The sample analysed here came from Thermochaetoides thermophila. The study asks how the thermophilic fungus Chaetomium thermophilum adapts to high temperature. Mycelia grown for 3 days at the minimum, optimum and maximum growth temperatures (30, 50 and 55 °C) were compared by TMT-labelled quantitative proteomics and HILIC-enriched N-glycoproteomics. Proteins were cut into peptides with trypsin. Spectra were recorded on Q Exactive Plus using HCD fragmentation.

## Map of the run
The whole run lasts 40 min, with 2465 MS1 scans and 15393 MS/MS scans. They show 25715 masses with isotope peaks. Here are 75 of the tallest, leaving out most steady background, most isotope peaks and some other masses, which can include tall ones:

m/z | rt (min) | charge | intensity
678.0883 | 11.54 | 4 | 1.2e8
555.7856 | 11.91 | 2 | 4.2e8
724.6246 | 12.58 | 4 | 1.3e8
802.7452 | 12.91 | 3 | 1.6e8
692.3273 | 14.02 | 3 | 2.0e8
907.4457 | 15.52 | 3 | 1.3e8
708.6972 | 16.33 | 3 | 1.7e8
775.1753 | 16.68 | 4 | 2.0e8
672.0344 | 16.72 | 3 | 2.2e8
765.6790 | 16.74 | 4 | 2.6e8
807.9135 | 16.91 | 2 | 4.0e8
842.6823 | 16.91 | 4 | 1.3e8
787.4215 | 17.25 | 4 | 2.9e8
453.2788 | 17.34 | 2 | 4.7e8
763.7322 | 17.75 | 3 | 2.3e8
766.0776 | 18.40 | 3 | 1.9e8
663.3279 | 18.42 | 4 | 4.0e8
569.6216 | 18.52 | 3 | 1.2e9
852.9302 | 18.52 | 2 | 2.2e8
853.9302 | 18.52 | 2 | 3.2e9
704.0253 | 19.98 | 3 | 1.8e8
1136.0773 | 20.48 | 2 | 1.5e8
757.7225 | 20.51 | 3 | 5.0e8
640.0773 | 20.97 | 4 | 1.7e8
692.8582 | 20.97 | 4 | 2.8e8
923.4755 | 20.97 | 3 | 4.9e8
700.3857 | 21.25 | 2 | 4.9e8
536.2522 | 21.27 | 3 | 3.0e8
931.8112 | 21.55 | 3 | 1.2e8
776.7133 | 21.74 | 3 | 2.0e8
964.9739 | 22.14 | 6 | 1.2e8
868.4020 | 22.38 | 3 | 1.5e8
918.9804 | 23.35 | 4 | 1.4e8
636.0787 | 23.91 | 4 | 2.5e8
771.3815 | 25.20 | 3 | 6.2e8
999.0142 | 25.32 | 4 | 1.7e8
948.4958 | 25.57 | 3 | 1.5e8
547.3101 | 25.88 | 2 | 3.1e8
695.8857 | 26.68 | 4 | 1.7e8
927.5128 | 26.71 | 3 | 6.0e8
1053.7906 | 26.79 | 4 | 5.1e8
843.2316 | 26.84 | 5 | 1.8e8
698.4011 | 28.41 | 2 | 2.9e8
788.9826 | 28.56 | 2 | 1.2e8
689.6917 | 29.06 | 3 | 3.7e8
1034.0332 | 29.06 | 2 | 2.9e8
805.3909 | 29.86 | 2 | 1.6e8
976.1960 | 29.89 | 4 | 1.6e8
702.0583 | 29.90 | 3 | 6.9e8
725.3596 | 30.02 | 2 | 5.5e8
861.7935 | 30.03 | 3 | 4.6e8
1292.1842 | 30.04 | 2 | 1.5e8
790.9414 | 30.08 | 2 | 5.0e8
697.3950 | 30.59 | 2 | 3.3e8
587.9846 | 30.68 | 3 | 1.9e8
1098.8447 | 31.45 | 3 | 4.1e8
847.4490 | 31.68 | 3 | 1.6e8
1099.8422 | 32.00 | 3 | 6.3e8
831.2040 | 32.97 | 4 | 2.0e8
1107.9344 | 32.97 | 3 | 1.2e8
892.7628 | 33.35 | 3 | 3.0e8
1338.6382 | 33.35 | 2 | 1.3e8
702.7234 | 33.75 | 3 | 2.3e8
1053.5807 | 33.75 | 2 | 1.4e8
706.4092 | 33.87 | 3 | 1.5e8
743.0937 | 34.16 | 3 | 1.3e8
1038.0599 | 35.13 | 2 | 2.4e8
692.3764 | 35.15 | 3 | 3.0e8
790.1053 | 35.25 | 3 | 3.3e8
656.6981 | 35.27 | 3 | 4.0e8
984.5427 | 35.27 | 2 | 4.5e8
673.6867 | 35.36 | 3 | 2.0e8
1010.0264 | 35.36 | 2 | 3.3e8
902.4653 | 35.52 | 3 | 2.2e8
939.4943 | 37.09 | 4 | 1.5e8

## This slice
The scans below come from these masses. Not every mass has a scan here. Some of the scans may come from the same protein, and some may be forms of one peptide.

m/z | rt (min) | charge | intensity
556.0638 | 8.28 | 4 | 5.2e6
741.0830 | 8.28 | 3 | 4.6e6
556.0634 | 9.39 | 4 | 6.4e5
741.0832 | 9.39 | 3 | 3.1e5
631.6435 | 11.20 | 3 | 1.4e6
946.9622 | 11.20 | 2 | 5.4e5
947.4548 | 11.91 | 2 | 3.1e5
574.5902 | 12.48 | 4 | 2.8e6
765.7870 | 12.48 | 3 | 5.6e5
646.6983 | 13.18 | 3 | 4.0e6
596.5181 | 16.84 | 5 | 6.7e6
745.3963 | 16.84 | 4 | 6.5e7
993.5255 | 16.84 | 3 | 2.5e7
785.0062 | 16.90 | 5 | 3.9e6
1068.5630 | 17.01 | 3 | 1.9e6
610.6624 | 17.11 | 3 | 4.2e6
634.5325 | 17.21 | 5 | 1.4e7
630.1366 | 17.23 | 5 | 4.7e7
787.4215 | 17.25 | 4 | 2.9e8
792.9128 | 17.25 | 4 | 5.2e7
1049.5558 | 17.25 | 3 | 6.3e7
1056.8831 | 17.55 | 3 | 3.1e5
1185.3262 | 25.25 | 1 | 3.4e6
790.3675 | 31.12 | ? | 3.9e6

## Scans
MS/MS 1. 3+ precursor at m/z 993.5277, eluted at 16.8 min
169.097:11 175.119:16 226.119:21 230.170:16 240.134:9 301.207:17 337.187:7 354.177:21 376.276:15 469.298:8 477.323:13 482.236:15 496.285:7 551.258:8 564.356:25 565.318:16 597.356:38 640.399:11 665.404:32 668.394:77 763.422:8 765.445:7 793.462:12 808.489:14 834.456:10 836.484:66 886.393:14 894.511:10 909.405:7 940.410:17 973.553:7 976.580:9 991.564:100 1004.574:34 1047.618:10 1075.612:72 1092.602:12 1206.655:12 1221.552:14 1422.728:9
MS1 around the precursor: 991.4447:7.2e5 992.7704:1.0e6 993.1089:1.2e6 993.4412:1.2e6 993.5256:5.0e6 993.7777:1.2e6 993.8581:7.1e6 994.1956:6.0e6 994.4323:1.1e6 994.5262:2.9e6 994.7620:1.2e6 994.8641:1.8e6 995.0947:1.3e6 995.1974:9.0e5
Fragment assignments:
mz,ion
991.56,y7
668.39,b5
1075.61,b10
836.48,b7
597.36,b4
1004.57,b9
665.40,y4
564.36,y3
226.12,internal-PQ
354.18,internal-PQQ
301.21,b1
230.17,cleaved tag
482.24,internal-PQQQ
376.28,y1
808.49,a7
477.32,y2
793.46,y5
1206.66,y9
1092.60,y8
169.10,internal-PA
640.40,a5
894.51,y6
1047.62,a10
976.58,a9
240.13,internal-APA
1422.73,y11
469.30,b3
337.19,internal-APAP
973.55,y7-18
765.45,b6
496.29,y7(2+)
Candidate sequences: {"[TMT6plex]-APAQAPAPAAPQQQSENTPTQTSTK[TMT6plex]": 0.99}
From: Uncharacterized protein (CTHT_0025970, G0S697, Chaetomium thermophilum)

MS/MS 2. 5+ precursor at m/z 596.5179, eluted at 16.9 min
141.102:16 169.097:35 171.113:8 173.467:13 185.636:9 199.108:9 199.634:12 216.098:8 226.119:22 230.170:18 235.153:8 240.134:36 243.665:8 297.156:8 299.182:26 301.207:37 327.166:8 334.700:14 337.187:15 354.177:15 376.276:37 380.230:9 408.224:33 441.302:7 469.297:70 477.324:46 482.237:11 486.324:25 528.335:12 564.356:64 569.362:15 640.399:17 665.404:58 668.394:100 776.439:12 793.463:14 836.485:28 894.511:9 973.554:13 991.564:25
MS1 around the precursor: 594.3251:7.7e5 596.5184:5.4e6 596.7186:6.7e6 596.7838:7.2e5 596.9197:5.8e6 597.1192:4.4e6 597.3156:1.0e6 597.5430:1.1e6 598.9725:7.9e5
The same neutral mass as scan 1, in a different charge state and at about the same time. Recurring here: that scan's b7, y1, y2, y3, y4, y5, y6 and y7.
Fragment assignments:
mz,ion
668.39,b5
469.30,b3
564.36,y3
665.40,y4
477.32,y2
301.21,b1
376.28,y1
240.13,internal-APA
169.10,internal-PA
408.22,internal-PAPAA
836.49,b7
991.56,y7
226.12,internal-PQ
230.17,cleaved tag
640.40,a5
141.10,internal-PA-28
354.18,internal-PQQ
337.19,internal-APAP
793.46,y5
973.55,y7-18
776.44,y5-17
482.24,internal-PQQQ
894.51,y6
199.11,internal-TP
297.16,internal-PAQ
216.10,internal-QS
171.11,internal-TP-28
327.17,internal-PTQ
441.30,a3
Candidate sequences: {"[TMT6plex]-APAQAPAPAAPQQQSENTPTQTSTK[TMT6plex]": 0.90}
From: Uncharacterized protein (CTHT_0025970, G0S697, Chaetomium thermophilum)

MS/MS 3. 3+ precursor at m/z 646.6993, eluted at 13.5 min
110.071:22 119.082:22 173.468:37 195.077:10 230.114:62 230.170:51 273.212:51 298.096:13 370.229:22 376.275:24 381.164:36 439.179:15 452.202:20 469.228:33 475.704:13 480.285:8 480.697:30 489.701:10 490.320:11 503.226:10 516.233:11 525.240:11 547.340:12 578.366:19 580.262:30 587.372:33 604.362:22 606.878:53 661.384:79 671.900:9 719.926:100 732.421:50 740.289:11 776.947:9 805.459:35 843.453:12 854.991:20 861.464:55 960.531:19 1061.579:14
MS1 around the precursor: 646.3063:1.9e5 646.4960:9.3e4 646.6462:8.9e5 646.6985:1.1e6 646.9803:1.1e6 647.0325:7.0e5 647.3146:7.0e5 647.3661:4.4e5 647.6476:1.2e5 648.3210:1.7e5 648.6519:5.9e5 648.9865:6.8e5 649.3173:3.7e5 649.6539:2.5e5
Fragment assignments:
mz,ion
719.93,y9(2+)
230.11,b2
606.88,y7(2+)
230.17,cleaved tag
805.46,y11(2+)
587.37,y3
376.28,y1
854.99,y12(2+)
578.37,y6(2+)
490.32,y2
776.95,y10(2+)
Candidate sequences: {"TQVGNPEGPNK[TMT6plex]PNK[TMT6plex]": 0.99}
From: Fructose-bisphosphate aldolase (CTHT_0050360, G0SD09, Chaetomium thermophilum)

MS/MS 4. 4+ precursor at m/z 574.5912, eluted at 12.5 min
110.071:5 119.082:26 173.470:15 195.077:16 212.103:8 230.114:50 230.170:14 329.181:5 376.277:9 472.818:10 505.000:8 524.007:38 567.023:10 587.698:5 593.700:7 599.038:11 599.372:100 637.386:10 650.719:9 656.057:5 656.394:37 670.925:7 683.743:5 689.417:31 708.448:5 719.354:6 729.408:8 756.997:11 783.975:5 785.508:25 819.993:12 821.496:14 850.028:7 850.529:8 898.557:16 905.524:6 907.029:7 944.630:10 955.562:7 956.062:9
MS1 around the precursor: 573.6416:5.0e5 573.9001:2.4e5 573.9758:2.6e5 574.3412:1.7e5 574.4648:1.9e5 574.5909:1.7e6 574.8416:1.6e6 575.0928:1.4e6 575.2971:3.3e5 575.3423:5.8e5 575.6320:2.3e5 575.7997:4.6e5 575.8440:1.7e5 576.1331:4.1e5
Against scan 3, this peptide measures about 357.26 Da heavier. Shared peaks include that scan's b2 and y1. Moved by the same mass, divided by the ion's charge: scan 3's y3 to 944.63 (y4 here), y6(2+) to 757.00 (y7(2+) here), y7(2+) to 785.51 (y8(2+) here), y9(2+) to 898.56 (y10(2+) here).
Fragment assignments:
mz,ion
599.37,y10(3+)
230.11,b2
524.01,y8(3+)
656.39,y12(3+)
689.42,y13(3+)
785.51,y8(2+)
898.56,y10(2+)
230.17,cleaved tag
757.00,y7(2+)
637.39,y11(3+)
944.63,y4
472.82,y4(2+)
567.02,y9(3+)
376.28,y1
505.00,y7(3+)
212.10,b2-18
850.53,y9(2+) 13C
850.03,y9(2+)
329.18,b3
Candidate sequences: {"TQVGNPEGPNK[TMT6plex]PNK[TMT6plex]K[TMT6plex]": 0.99}
From: Fructose-bisphosphate aldolase (CTHT_0050360, G0SD09, Chaetomium thermophilum)

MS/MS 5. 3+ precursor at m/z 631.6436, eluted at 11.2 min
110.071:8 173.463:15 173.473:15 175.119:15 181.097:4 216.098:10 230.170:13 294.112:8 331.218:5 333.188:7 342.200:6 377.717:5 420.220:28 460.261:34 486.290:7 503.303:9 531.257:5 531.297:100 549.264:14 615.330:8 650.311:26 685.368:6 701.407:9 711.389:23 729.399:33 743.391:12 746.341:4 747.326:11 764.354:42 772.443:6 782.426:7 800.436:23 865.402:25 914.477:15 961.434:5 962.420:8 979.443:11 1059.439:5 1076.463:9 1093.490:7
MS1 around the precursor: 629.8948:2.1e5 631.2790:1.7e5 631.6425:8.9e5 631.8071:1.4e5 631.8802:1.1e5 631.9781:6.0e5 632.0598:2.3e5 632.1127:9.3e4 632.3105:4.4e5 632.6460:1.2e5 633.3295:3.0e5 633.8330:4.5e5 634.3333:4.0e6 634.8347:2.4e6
Fragment assignments:
mz,ion
531.30,b3
764.35,y7
460.26,b2
729.40,b5
420.22,y4
650.31,y6
865.40,y8
800.44,b6
711.39,b5-18
175.12,y1
914.48,b7
549.26,y5
230.17,cleaved tag
979.44,y9
747.33,y7-17
216.10,internal-NT
503.30,a3
701.41,a5
1076.46,y10-17
962.42,y9-17
782.43,b6-18
1093.49,y10
333.19,y3
772.44,a6
961.43,y9-18
531.26,y5-18
331.22,b1
746.34,y7-18
Candidate sequences: {"[TMT6plex]-TEAPTANNTNTESSAR": 0.99}
From: Uncharacterized protein (CTHT_0025970, G0S697, Chaetomium thermophilum)

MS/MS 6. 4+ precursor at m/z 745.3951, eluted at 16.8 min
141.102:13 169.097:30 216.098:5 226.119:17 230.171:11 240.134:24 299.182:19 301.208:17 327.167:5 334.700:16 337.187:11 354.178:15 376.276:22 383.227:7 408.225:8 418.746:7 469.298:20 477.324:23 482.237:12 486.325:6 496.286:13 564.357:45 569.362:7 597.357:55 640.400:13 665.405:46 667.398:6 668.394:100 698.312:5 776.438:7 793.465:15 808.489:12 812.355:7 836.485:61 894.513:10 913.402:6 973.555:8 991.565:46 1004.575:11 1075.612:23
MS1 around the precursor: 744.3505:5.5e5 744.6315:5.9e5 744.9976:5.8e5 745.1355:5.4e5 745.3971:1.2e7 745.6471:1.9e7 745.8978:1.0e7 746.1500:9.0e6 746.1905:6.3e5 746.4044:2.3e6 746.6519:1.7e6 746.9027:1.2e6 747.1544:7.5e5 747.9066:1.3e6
The same neutral mass as scan 2, in a different charge state and at about the same time. The peaks in common include that scan's b7, y1, y2, y3, y4, y5, y6 and y7.
Fragment assignments:
mz,ion
668.39,b5
836.49,b7
597.36,b4
991.57,y7
665.41,y4
564.36,y3
169.10,internal-PA
240.13,internal-APA
477.32,y2
1075.61,b10
376.28,y1
469.30,b3
301.21,b1
226.12,internal-PQ
354.18,internal-PQQ
793.47,y5
141.10,internal-PA-28
640.40,a5
496.29,y7(2+)
482.24,internal-PQQQ
808.49,a7
1004.58,b9
230.17,cleaved tag
337.19,internal-APAP
894.51,y6
973.56,y7-18
408.23,internal-PAPAA
776.44,y5-17
569.36,a4
327.17,internal-PTQ
216.10,internal-QS
698.31,internal-PQQQSE
Candidate sequences: {"[TMT6plex]-APAQAPAPAAPQQQSENTPTQTSTK[TMT6plex]": 0.99}
From: Uncharacterized protein (CTHT_0025970, G0S697, Chaetomium thermophilum)

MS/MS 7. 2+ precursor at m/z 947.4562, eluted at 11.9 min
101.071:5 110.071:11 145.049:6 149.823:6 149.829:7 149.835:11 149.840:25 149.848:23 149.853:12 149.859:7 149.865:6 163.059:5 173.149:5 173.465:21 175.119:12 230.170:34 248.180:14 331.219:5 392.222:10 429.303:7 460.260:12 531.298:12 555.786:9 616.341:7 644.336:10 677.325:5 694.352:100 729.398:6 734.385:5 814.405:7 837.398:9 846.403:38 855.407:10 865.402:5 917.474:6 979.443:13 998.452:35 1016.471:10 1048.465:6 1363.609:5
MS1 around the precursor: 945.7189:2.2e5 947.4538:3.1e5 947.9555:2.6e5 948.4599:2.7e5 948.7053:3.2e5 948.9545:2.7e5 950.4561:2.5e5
Compared with scan 5, this peptide measures about 0.99 Da heavier. Shared peaks include that scan's b1, b2, b3, b5, y1, y8 and y9.
Fragment assignments:
mz,ion
230.17,cleaved tag
979.44,y9
175.12,y1
460.26,b2
531.30,b3
729.40,b5
1363.61,y13
331.22,b1
865.40,y8
Candidate sequences: {"[TMT6plex]-TEAPTAN[Deamidated]NTNTESSAR": 0.85}
From: Uncharacterized protein (CTHT_0025970, G0S697, Chaetomium thermophilum)

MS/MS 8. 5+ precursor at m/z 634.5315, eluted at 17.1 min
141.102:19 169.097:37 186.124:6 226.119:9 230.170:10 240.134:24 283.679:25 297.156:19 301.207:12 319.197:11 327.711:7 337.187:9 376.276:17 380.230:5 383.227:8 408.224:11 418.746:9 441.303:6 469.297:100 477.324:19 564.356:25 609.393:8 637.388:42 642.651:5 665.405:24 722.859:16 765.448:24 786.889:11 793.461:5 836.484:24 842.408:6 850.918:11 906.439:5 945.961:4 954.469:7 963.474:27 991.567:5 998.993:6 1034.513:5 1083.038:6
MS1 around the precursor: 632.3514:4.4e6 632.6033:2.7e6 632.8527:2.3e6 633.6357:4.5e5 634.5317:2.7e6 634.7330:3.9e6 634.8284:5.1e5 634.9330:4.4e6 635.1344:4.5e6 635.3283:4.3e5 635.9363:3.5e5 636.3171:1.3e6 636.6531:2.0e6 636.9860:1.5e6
Relative to scan 1, the neutral mass is about 190.06 Da heavier. The peaks in common include scan 1's b1, b3, y1, y2, y3, y4, y5 and y7.
Fragment assignments:
mz,ion
469.30,b3
637.39,b5
169.10,internal-PA
963.47,y15(2+)
564.36,y3
836.48,b7
240.13,internal-APA
665.41,y4
765.45,b6
297.16,internal-PAQ
141.10,internal-PA-28
477.32,y2
376.28,y1
722.86,y11(2+)
301.21,b1
786.89,y12(2+)
408.22,internal-PAPAA
850.92,y13(2+)
230.17,cleaved tag
337.19,internal-PAPA
226.12,internal-PQ
609.39,a5
954.47,y15-18(2+)
998.99,y16(2+)
1083.04,y18(2+)
842.41,y13-17(2+)
441.30,a3
906.44,y14-17(2+)
793.46,y5
991.57,y7
1034.51,y17(2+)
Candidate sequences: {"[TMT6plex]-APAPAQAPAPAAPQQQSENTPTQTSTK[TMT6plex] with a sodium ion in place of a proton (+21.982 Da); the site is not settled": 0.90}
From: Uncharacterized protein (CTHT_0025970, G0S697, Chaetomium thermophilum)

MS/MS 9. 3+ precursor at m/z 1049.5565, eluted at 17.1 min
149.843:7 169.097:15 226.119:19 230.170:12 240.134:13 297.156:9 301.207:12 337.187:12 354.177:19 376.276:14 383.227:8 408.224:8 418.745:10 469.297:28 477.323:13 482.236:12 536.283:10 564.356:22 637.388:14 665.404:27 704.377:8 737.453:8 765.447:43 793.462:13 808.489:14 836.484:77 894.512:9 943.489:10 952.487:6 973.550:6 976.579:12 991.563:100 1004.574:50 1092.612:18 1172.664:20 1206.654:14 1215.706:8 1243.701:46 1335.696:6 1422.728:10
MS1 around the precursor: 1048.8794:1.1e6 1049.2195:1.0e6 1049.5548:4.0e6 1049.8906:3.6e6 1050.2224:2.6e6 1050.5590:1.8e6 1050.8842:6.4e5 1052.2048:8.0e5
Relative to scan 8, the neutral mass is about 21.97 Da lighter. Recurring here: scan 8's b6, b7, y1, y2, y3, y4, y5 and y7. Moved by the same mass, divided by the ion's charge: that scan's y15(2+) to 952.49.
Fragment assignments:
mz,ion
991.56,y7
836.48,b7
1004.57,b9
1243.70,b12
765.45,b6
469.30,b3
665.40,y4
564.36,y3
1172.66,b11
226.12,internal-PQ
354.18,internal-PQQ
1092.61,y8
169.10,internal-PA
637.39,b5
376.28,y1
1206.65,y9
808.49,a7
240.13,internal-APA
477.32,y2
793.46,y5
230.17,cleaved tag
301.21,b1
976.58,a9
337.19,internal-PAPA
482.24,internal-PQQQ
536.28,internal-PAPAQA
1422.73,y11
297.16,internal-PAQ
894.51,y6
408.22,internal-PAPAA
737.45,a6
1215.71,a12
1335.70,y10
952.49,y15(2+)
973.55,y7-18
Candidate sequences: {"[TMT6plex]-APAPAQAPAPAAPQQQSENTPTQTSTK[TMT6plex]": 0.99}
From: Uncharacterized protein (CTHT_0025970, G0S697, Chaetomium thermophilum)

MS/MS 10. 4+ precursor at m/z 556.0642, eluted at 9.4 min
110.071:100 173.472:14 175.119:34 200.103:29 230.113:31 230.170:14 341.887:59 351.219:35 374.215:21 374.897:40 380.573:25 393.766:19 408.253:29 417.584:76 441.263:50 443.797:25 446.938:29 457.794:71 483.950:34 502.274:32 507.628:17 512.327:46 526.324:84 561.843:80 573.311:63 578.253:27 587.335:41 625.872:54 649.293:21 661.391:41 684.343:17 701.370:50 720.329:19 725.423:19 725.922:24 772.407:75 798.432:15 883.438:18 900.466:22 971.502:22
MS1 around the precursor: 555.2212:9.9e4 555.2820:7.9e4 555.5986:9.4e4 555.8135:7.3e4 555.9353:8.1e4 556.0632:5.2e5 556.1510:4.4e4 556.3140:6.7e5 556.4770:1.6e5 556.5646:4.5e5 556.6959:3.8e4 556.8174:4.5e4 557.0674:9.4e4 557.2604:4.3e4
Fragment assignments:
mz,ion
110.07,imm(H)
526.32,b5(2+)
561.84,b6(2+)
417.58,b7(3+)
772.41,y7
457.79,b4(2+)
573.31,y5
625.87,b7(2+)
701.37,y6
441.26,b8(3+)
661.39,b8(2+)
374.90,b6(3+)
351.22,b5(3+)
483.95,b9(3+)
175.12,y1
502.27,y4
200.10,internal-AQ
725.92,b9(2+) 13C
971.50,y9
900.47,y8
374.22,y3
393.77,b3(2+)
725.42,b9(2+)
883.44,y8-17
507.63,b10(3+)
684.34,y6-17
230.17,cleaved tag
Candidate sequences: {"[TMT6plex]-K[TMT6plex]AQQHAQAQAQAQAQR": 0.99}
From: Putative GATA zinc finger protein (CTHT_0039030, G0S3V6, Chaetomium thermophilum)

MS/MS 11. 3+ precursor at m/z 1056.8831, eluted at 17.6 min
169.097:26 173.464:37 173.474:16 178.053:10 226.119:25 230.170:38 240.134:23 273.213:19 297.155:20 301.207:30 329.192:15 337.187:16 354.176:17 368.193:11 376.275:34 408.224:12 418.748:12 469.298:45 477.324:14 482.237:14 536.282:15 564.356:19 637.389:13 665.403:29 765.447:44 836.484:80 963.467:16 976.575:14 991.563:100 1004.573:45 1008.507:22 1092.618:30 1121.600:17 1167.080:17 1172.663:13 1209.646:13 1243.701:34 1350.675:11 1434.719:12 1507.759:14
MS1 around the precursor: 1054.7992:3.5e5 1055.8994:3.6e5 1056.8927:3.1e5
The same neutral mass as scan 8, at another charge and at about the same time. Shared peaks include scan 8's b6, b7, y1, y2, y3, y4, y7 and y15(2+).
Fragment assignments:
mz,ion
991.56,y7
836.48,b7
469.30,b3
1004.57,b9
765.45,b6
230.17,cleaved tag
1243.70,b12
376.28,y1
301.21,b1
1092.62,y8
665.40,y4
169.10,internal-PA
226.12,internal-PQ
240.13,internal-APA
297.16,internal-PAQ
273.21,a1
564.36,y3
354.18,internal-PQQ
1167.08,y20(2+)
963.47,y15(2+)
337.19,internal-PAPA
536.28,internal-PAPAQA
976.58,a9
482.24,internal-PQQQ
477.32,y2
1172.66,b11
637.39,b5
408.22,internal-PAPAA
1434.72,y26(2+)
368.19,internal-APAQ
1350.68,y24(2+)
Candidate sequences: {"[TMT6plex]-APAPAQAPAPAAPQQQSENTPTQTSTK[TMT6plex] with a sodium ion in place of a proton (+21.982 Da) (unlocalised)": 0.90}
From: Uncharacterized protein (CTHT_0025970, G0S697, Chaetomium thermophilum)

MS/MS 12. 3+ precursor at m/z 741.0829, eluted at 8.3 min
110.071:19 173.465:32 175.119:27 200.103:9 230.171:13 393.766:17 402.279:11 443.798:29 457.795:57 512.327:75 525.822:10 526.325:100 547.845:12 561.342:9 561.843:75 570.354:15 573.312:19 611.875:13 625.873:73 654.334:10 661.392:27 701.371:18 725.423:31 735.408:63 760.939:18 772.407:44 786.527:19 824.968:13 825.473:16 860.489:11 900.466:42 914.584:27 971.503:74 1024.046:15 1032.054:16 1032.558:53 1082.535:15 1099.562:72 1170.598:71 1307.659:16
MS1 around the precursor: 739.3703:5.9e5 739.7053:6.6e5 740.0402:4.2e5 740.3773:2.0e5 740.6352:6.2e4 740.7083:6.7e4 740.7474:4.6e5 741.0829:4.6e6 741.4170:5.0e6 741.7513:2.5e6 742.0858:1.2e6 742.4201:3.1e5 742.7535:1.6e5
Same neutral mass as scan 10, in a different charge state. Recurring here: that scan's b8(2+), b9(2+), y1, y5, y6, y7, y8 and y9.
Fragment assignments:
mz,ion
526.33,b5(2+)
561.84,b6(2+)
971.50,y9
625.87,b7(2+)
1099.56,y10
1170.60,y11
735.41,prec-17(3+)
457.80,b4(2+)
772.41,y7
900.47,y8
725.42,b9(2+)
175.12,y1
661.39,b8(2+)
914.58,b4
110.07,imm(H)
573.31,y5
786.53,b3
701.37,y6
760.94,b10(2+)
393.77,b3(2+)
1307.66,y12
825.47,b11(2+) 13C
1082.54,y10-17
230.17,cleaved tag
824.97,b11(2+)
860.49,b12(2+)
654.33,y12(2+)
200.10,internal-AQ
Candidate sequences: {"[TMT6plex]-K[TMT6plex]AQQHAQAQAQAQAQR": 0.99}
From: Putative GATA zinc finger protein (CTHT_0039030, G0S3V6, Chaetomium thermophilum)

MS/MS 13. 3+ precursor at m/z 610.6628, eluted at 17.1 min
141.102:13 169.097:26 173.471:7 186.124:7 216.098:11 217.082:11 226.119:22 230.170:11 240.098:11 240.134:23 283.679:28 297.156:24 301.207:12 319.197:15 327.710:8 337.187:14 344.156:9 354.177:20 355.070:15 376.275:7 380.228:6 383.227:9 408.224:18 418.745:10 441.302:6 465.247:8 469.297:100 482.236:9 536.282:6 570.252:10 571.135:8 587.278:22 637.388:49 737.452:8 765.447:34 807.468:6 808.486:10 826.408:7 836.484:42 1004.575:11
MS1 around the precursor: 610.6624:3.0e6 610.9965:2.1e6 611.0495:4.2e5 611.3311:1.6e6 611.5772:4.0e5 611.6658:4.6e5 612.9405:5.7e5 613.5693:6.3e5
Relative to scan 9, this peptide measures about 1316.68 Da lighter. Recurring here: that scan's b1, b3, b5, b6, b7 and b9.
Fragment assignments:
mz,ion
469.30,b3
637.39,b5
836.48,b7
765.45,b6
169.10,internal-PA
297.16,internal-PAQ
240.13,internal-APA
587.28,y5
226.12,internal-PQ
354.18,internal-PQQ
408.22,internal-PAPAA
337.19,internal-PAPA
141.10,internal-PA-28
301.21,b1
216.10,y2-18
1004.58,b9
230.17,cleaved tag
217.08,y2-17
570.25,y5-17
808.49,a7
482.24,internal-PQQQ
344.16,y3-18
465.25,internal-PAPAQ
737.45,a6
826.41,y8
536.28,internal-PAPAQA
441.30,a3
Candidate sequences: {"[TMT6plex]-APAPAQAPAPAAPQQQS": 0.90}
From: Uncharacterized protein (CTHT_0025970, G0S697, Chaetomium thermophilum)

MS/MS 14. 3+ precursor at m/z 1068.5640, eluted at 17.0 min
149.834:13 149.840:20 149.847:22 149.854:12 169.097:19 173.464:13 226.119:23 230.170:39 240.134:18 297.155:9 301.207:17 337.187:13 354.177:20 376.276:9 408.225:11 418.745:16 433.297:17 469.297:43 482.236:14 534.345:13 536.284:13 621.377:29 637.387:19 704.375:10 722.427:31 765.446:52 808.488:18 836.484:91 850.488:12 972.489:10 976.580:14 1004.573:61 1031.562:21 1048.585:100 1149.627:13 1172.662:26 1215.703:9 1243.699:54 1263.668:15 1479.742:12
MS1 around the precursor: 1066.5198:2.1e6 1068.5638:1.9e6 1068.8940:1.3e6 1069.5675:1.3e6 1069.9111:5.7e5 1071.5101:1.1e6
Fragment assignments: none
Candidate sequences: no reliable match

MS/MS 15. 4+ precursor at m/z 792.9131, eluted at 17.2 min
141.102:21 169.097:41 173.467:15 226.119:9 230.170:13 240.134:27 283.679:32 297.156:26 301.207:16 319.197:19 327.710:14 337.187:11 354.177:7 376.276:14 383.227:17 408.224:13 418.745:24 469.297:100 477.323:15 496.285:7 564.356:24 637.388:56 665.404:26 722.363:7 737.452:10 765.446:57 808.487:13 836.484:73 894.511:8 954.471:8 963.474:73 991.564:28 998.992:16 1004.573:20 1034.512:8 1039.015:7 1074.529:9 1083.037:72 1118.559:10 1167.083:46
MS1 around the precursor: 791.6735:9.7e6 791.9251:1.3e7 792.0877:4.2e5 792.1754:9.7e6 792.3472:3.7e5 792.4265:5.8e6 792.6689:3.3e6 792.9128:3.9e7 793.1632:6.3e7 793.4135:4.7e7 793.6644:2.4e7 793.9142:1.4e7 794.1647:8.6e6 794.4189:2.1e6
The same neutral mass as scan 8, in a different charge state and at about the same time. Shared peaks include scan 8's y2, y3, y4, y7, y15(2+), y16(2+), y17(2+) and y18(2+).
Fragment assignments:
mz,ion
469.30,b3
836.48,b7
963.47,y15(2+)
1083.04,y18(2+)
765.45,b6
637.39,b5
1167.08,y20(2+)
169.10,internal-PA
991.56,y7
240.13,internal-APA
297.16,internal-PAQ
665.40,y4
564.36,y3
141.10,internal-PA-28
1004.57,b9
998.99,y16(2+)
301.21,b1
477.32,y2
376.28,y1
408.22,internal-PAPAA
808.49,a7
230.17,cleaved tag
337.19,internal-PAPA
1118.56,y19(2+)
737.45,a6
1074.53,y18-17(2+)
226.12,internal-PQ
954.47,y15-18(2+)
1034.51,y17(2+)
894.51,y6
496.29,y7(2+)
354.18,internal-PQQ
Candidate sequences: {"[TMT6plex]-APAPAQAPAPAAPQQQSENTPTQTSTK[TMT6plex], carrying a sodium ion in place of a proton (+21.982 Da) at an undetermined site": 0.90}
From: Uncharacterized protein (CTHT_0025970, G0S697, Chaetomium thermophilum)

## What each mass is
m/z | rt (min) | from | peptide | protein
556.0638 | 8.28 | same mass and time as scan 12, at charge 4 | [TMT6plex]-K[TMT6plex]AQQHAQAQAQAQAQR | Putative GATA zinc finger protein (G0S3V6)
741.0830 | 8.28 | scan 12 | [TMT6plex]-K[TMT6plex]AQQHAQAQAQAQAQR | Putative GATA zinc finger protein (G0S3V6)
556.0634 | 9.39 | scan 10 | [TMT6plex]-K[TMT6plex]AQQHAQAQAQAQAQR | Putative GATA zinc finger protein (G0S3V6)
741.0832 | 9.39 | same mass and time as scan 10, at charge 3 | [TMT6plex]-K[TMT6plex]AQQHAQAQAQAQAQR | Putative GATA zinc finger protein (G0S3V6)
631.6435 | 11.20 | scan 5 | [TMT6plex]-TEAPTANNTNTESSAR | Uncharacterized protein (G0S697)
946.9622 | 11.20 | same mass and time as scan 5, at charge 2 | [TMT6plex]-TEAPTANNTNTESSAR | Uncharacterized protein (G0S697)
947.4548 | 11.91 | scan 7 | [TMT6plex]-TEAPTAN[Deamidated]NTNTESSAR | Uncharacterized protein (G0S697)
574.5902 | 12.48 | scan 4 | TQVGNPEGPNK[TMT6plex]PNK[TMT6plex]K[TMT6plex] | Fructose-bisphosphate aldolase (G0SD09)
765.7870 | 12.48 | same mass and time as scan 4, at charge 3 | TQVGNPEGPNK[TMT6plex]PNK[TMT6plex]K[TMT6plex] | Fructose-bisphosphate aldolase (G0SD09)
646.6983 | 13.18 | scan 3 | TQVGNPEGPNK[TMT6plex]PNK[TMT6plex] | Fructose-bisphosphate aldolase (G0SD09)
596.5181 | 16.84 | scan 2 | [TMT6plex]-APAQAPAPAAPQQQSENTPTQTSTK[TMT6plex] | Uncharacterized protein (G0S697)
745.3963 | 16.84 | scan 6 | [TMT6plex]-APAQAPAPAAPQQQSENTPTQTSTK[TMT6plex] | Uncharacterized protein (G0S697)
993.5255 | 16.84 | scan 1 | [TMT6plex]-APAQAPAPAAPQQQSENTPTQTSTK[TMT6plex] | Uncharacterized protein (G0S697)
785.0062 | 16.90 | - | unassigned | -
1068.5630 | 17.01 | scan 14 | unassigned | -
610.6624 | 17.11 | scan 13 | [TMT6plex]-APAPAQAPAPAAPQQQS | Uncharacterized protein (G0S697)
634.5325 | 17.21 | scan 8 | [TMT6plex]-APAPAQAPAPAAPQQQSENTPTQTSTK[TMT6plex], carrying a sodium ion in place of a proton (+21.982 Da) at an undetermined site | Uncharacterized protein (G0S697)
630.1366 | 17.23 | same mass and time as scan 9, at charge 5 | [TMT6plex]-APAPAQAPAPAAPQQQSENTPTQTSTK[TMT6plex] | Uncharacterized protein (G0S697)
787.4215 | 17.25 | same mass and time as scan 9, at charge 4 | [TMT6plex]-APAPAQAPAPAAPQQQSENTPTQTSTK[TMT6plex] | Uncharacterized protein (G0S697)
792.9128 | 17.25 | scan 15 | [TMT6plex]-APAPAQAPAPAAPQQQSENTPTQTSTK[TMT6plex] + a sodium ion in place of a proton (+21.982 Da) (site open) | Uncharacterized protein (G0S697)
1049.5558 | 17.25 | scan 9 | [TMT6plex]-APAPAQAPAPAAPQQQSENTPTQTSTK[TMT6plex] | Uncharacterized protein (G0S697)
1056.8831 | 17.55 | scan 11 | [TMT6plex]-APAPAQAPAPAAPQQQSENTPTQTSTK[TMT6plex] with a sodium ion in place of a proton (+21.982 Da); the site is not settled | Uncharacterized protein (G0S697)
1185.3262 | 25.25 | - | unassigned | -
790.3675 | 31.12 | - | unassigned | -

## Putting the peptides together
- Scans 1, 2, 5, 6, 7, 8, 9, 11, 13 and 15: 4 peptides of Uncharacterized protein (CTHT_0025970, G0S697, Chaetomium thermophilum). These scans cover residues 20-35 and 344-370 of its 530 residues.
- Scans 3 and 4: 2 peptides of Fructose-bisphosphate aldolase (CTHT_0050360, G0SD09, Chaetomium thermophilum). These scans cover residues 291-305 of its 337 residues.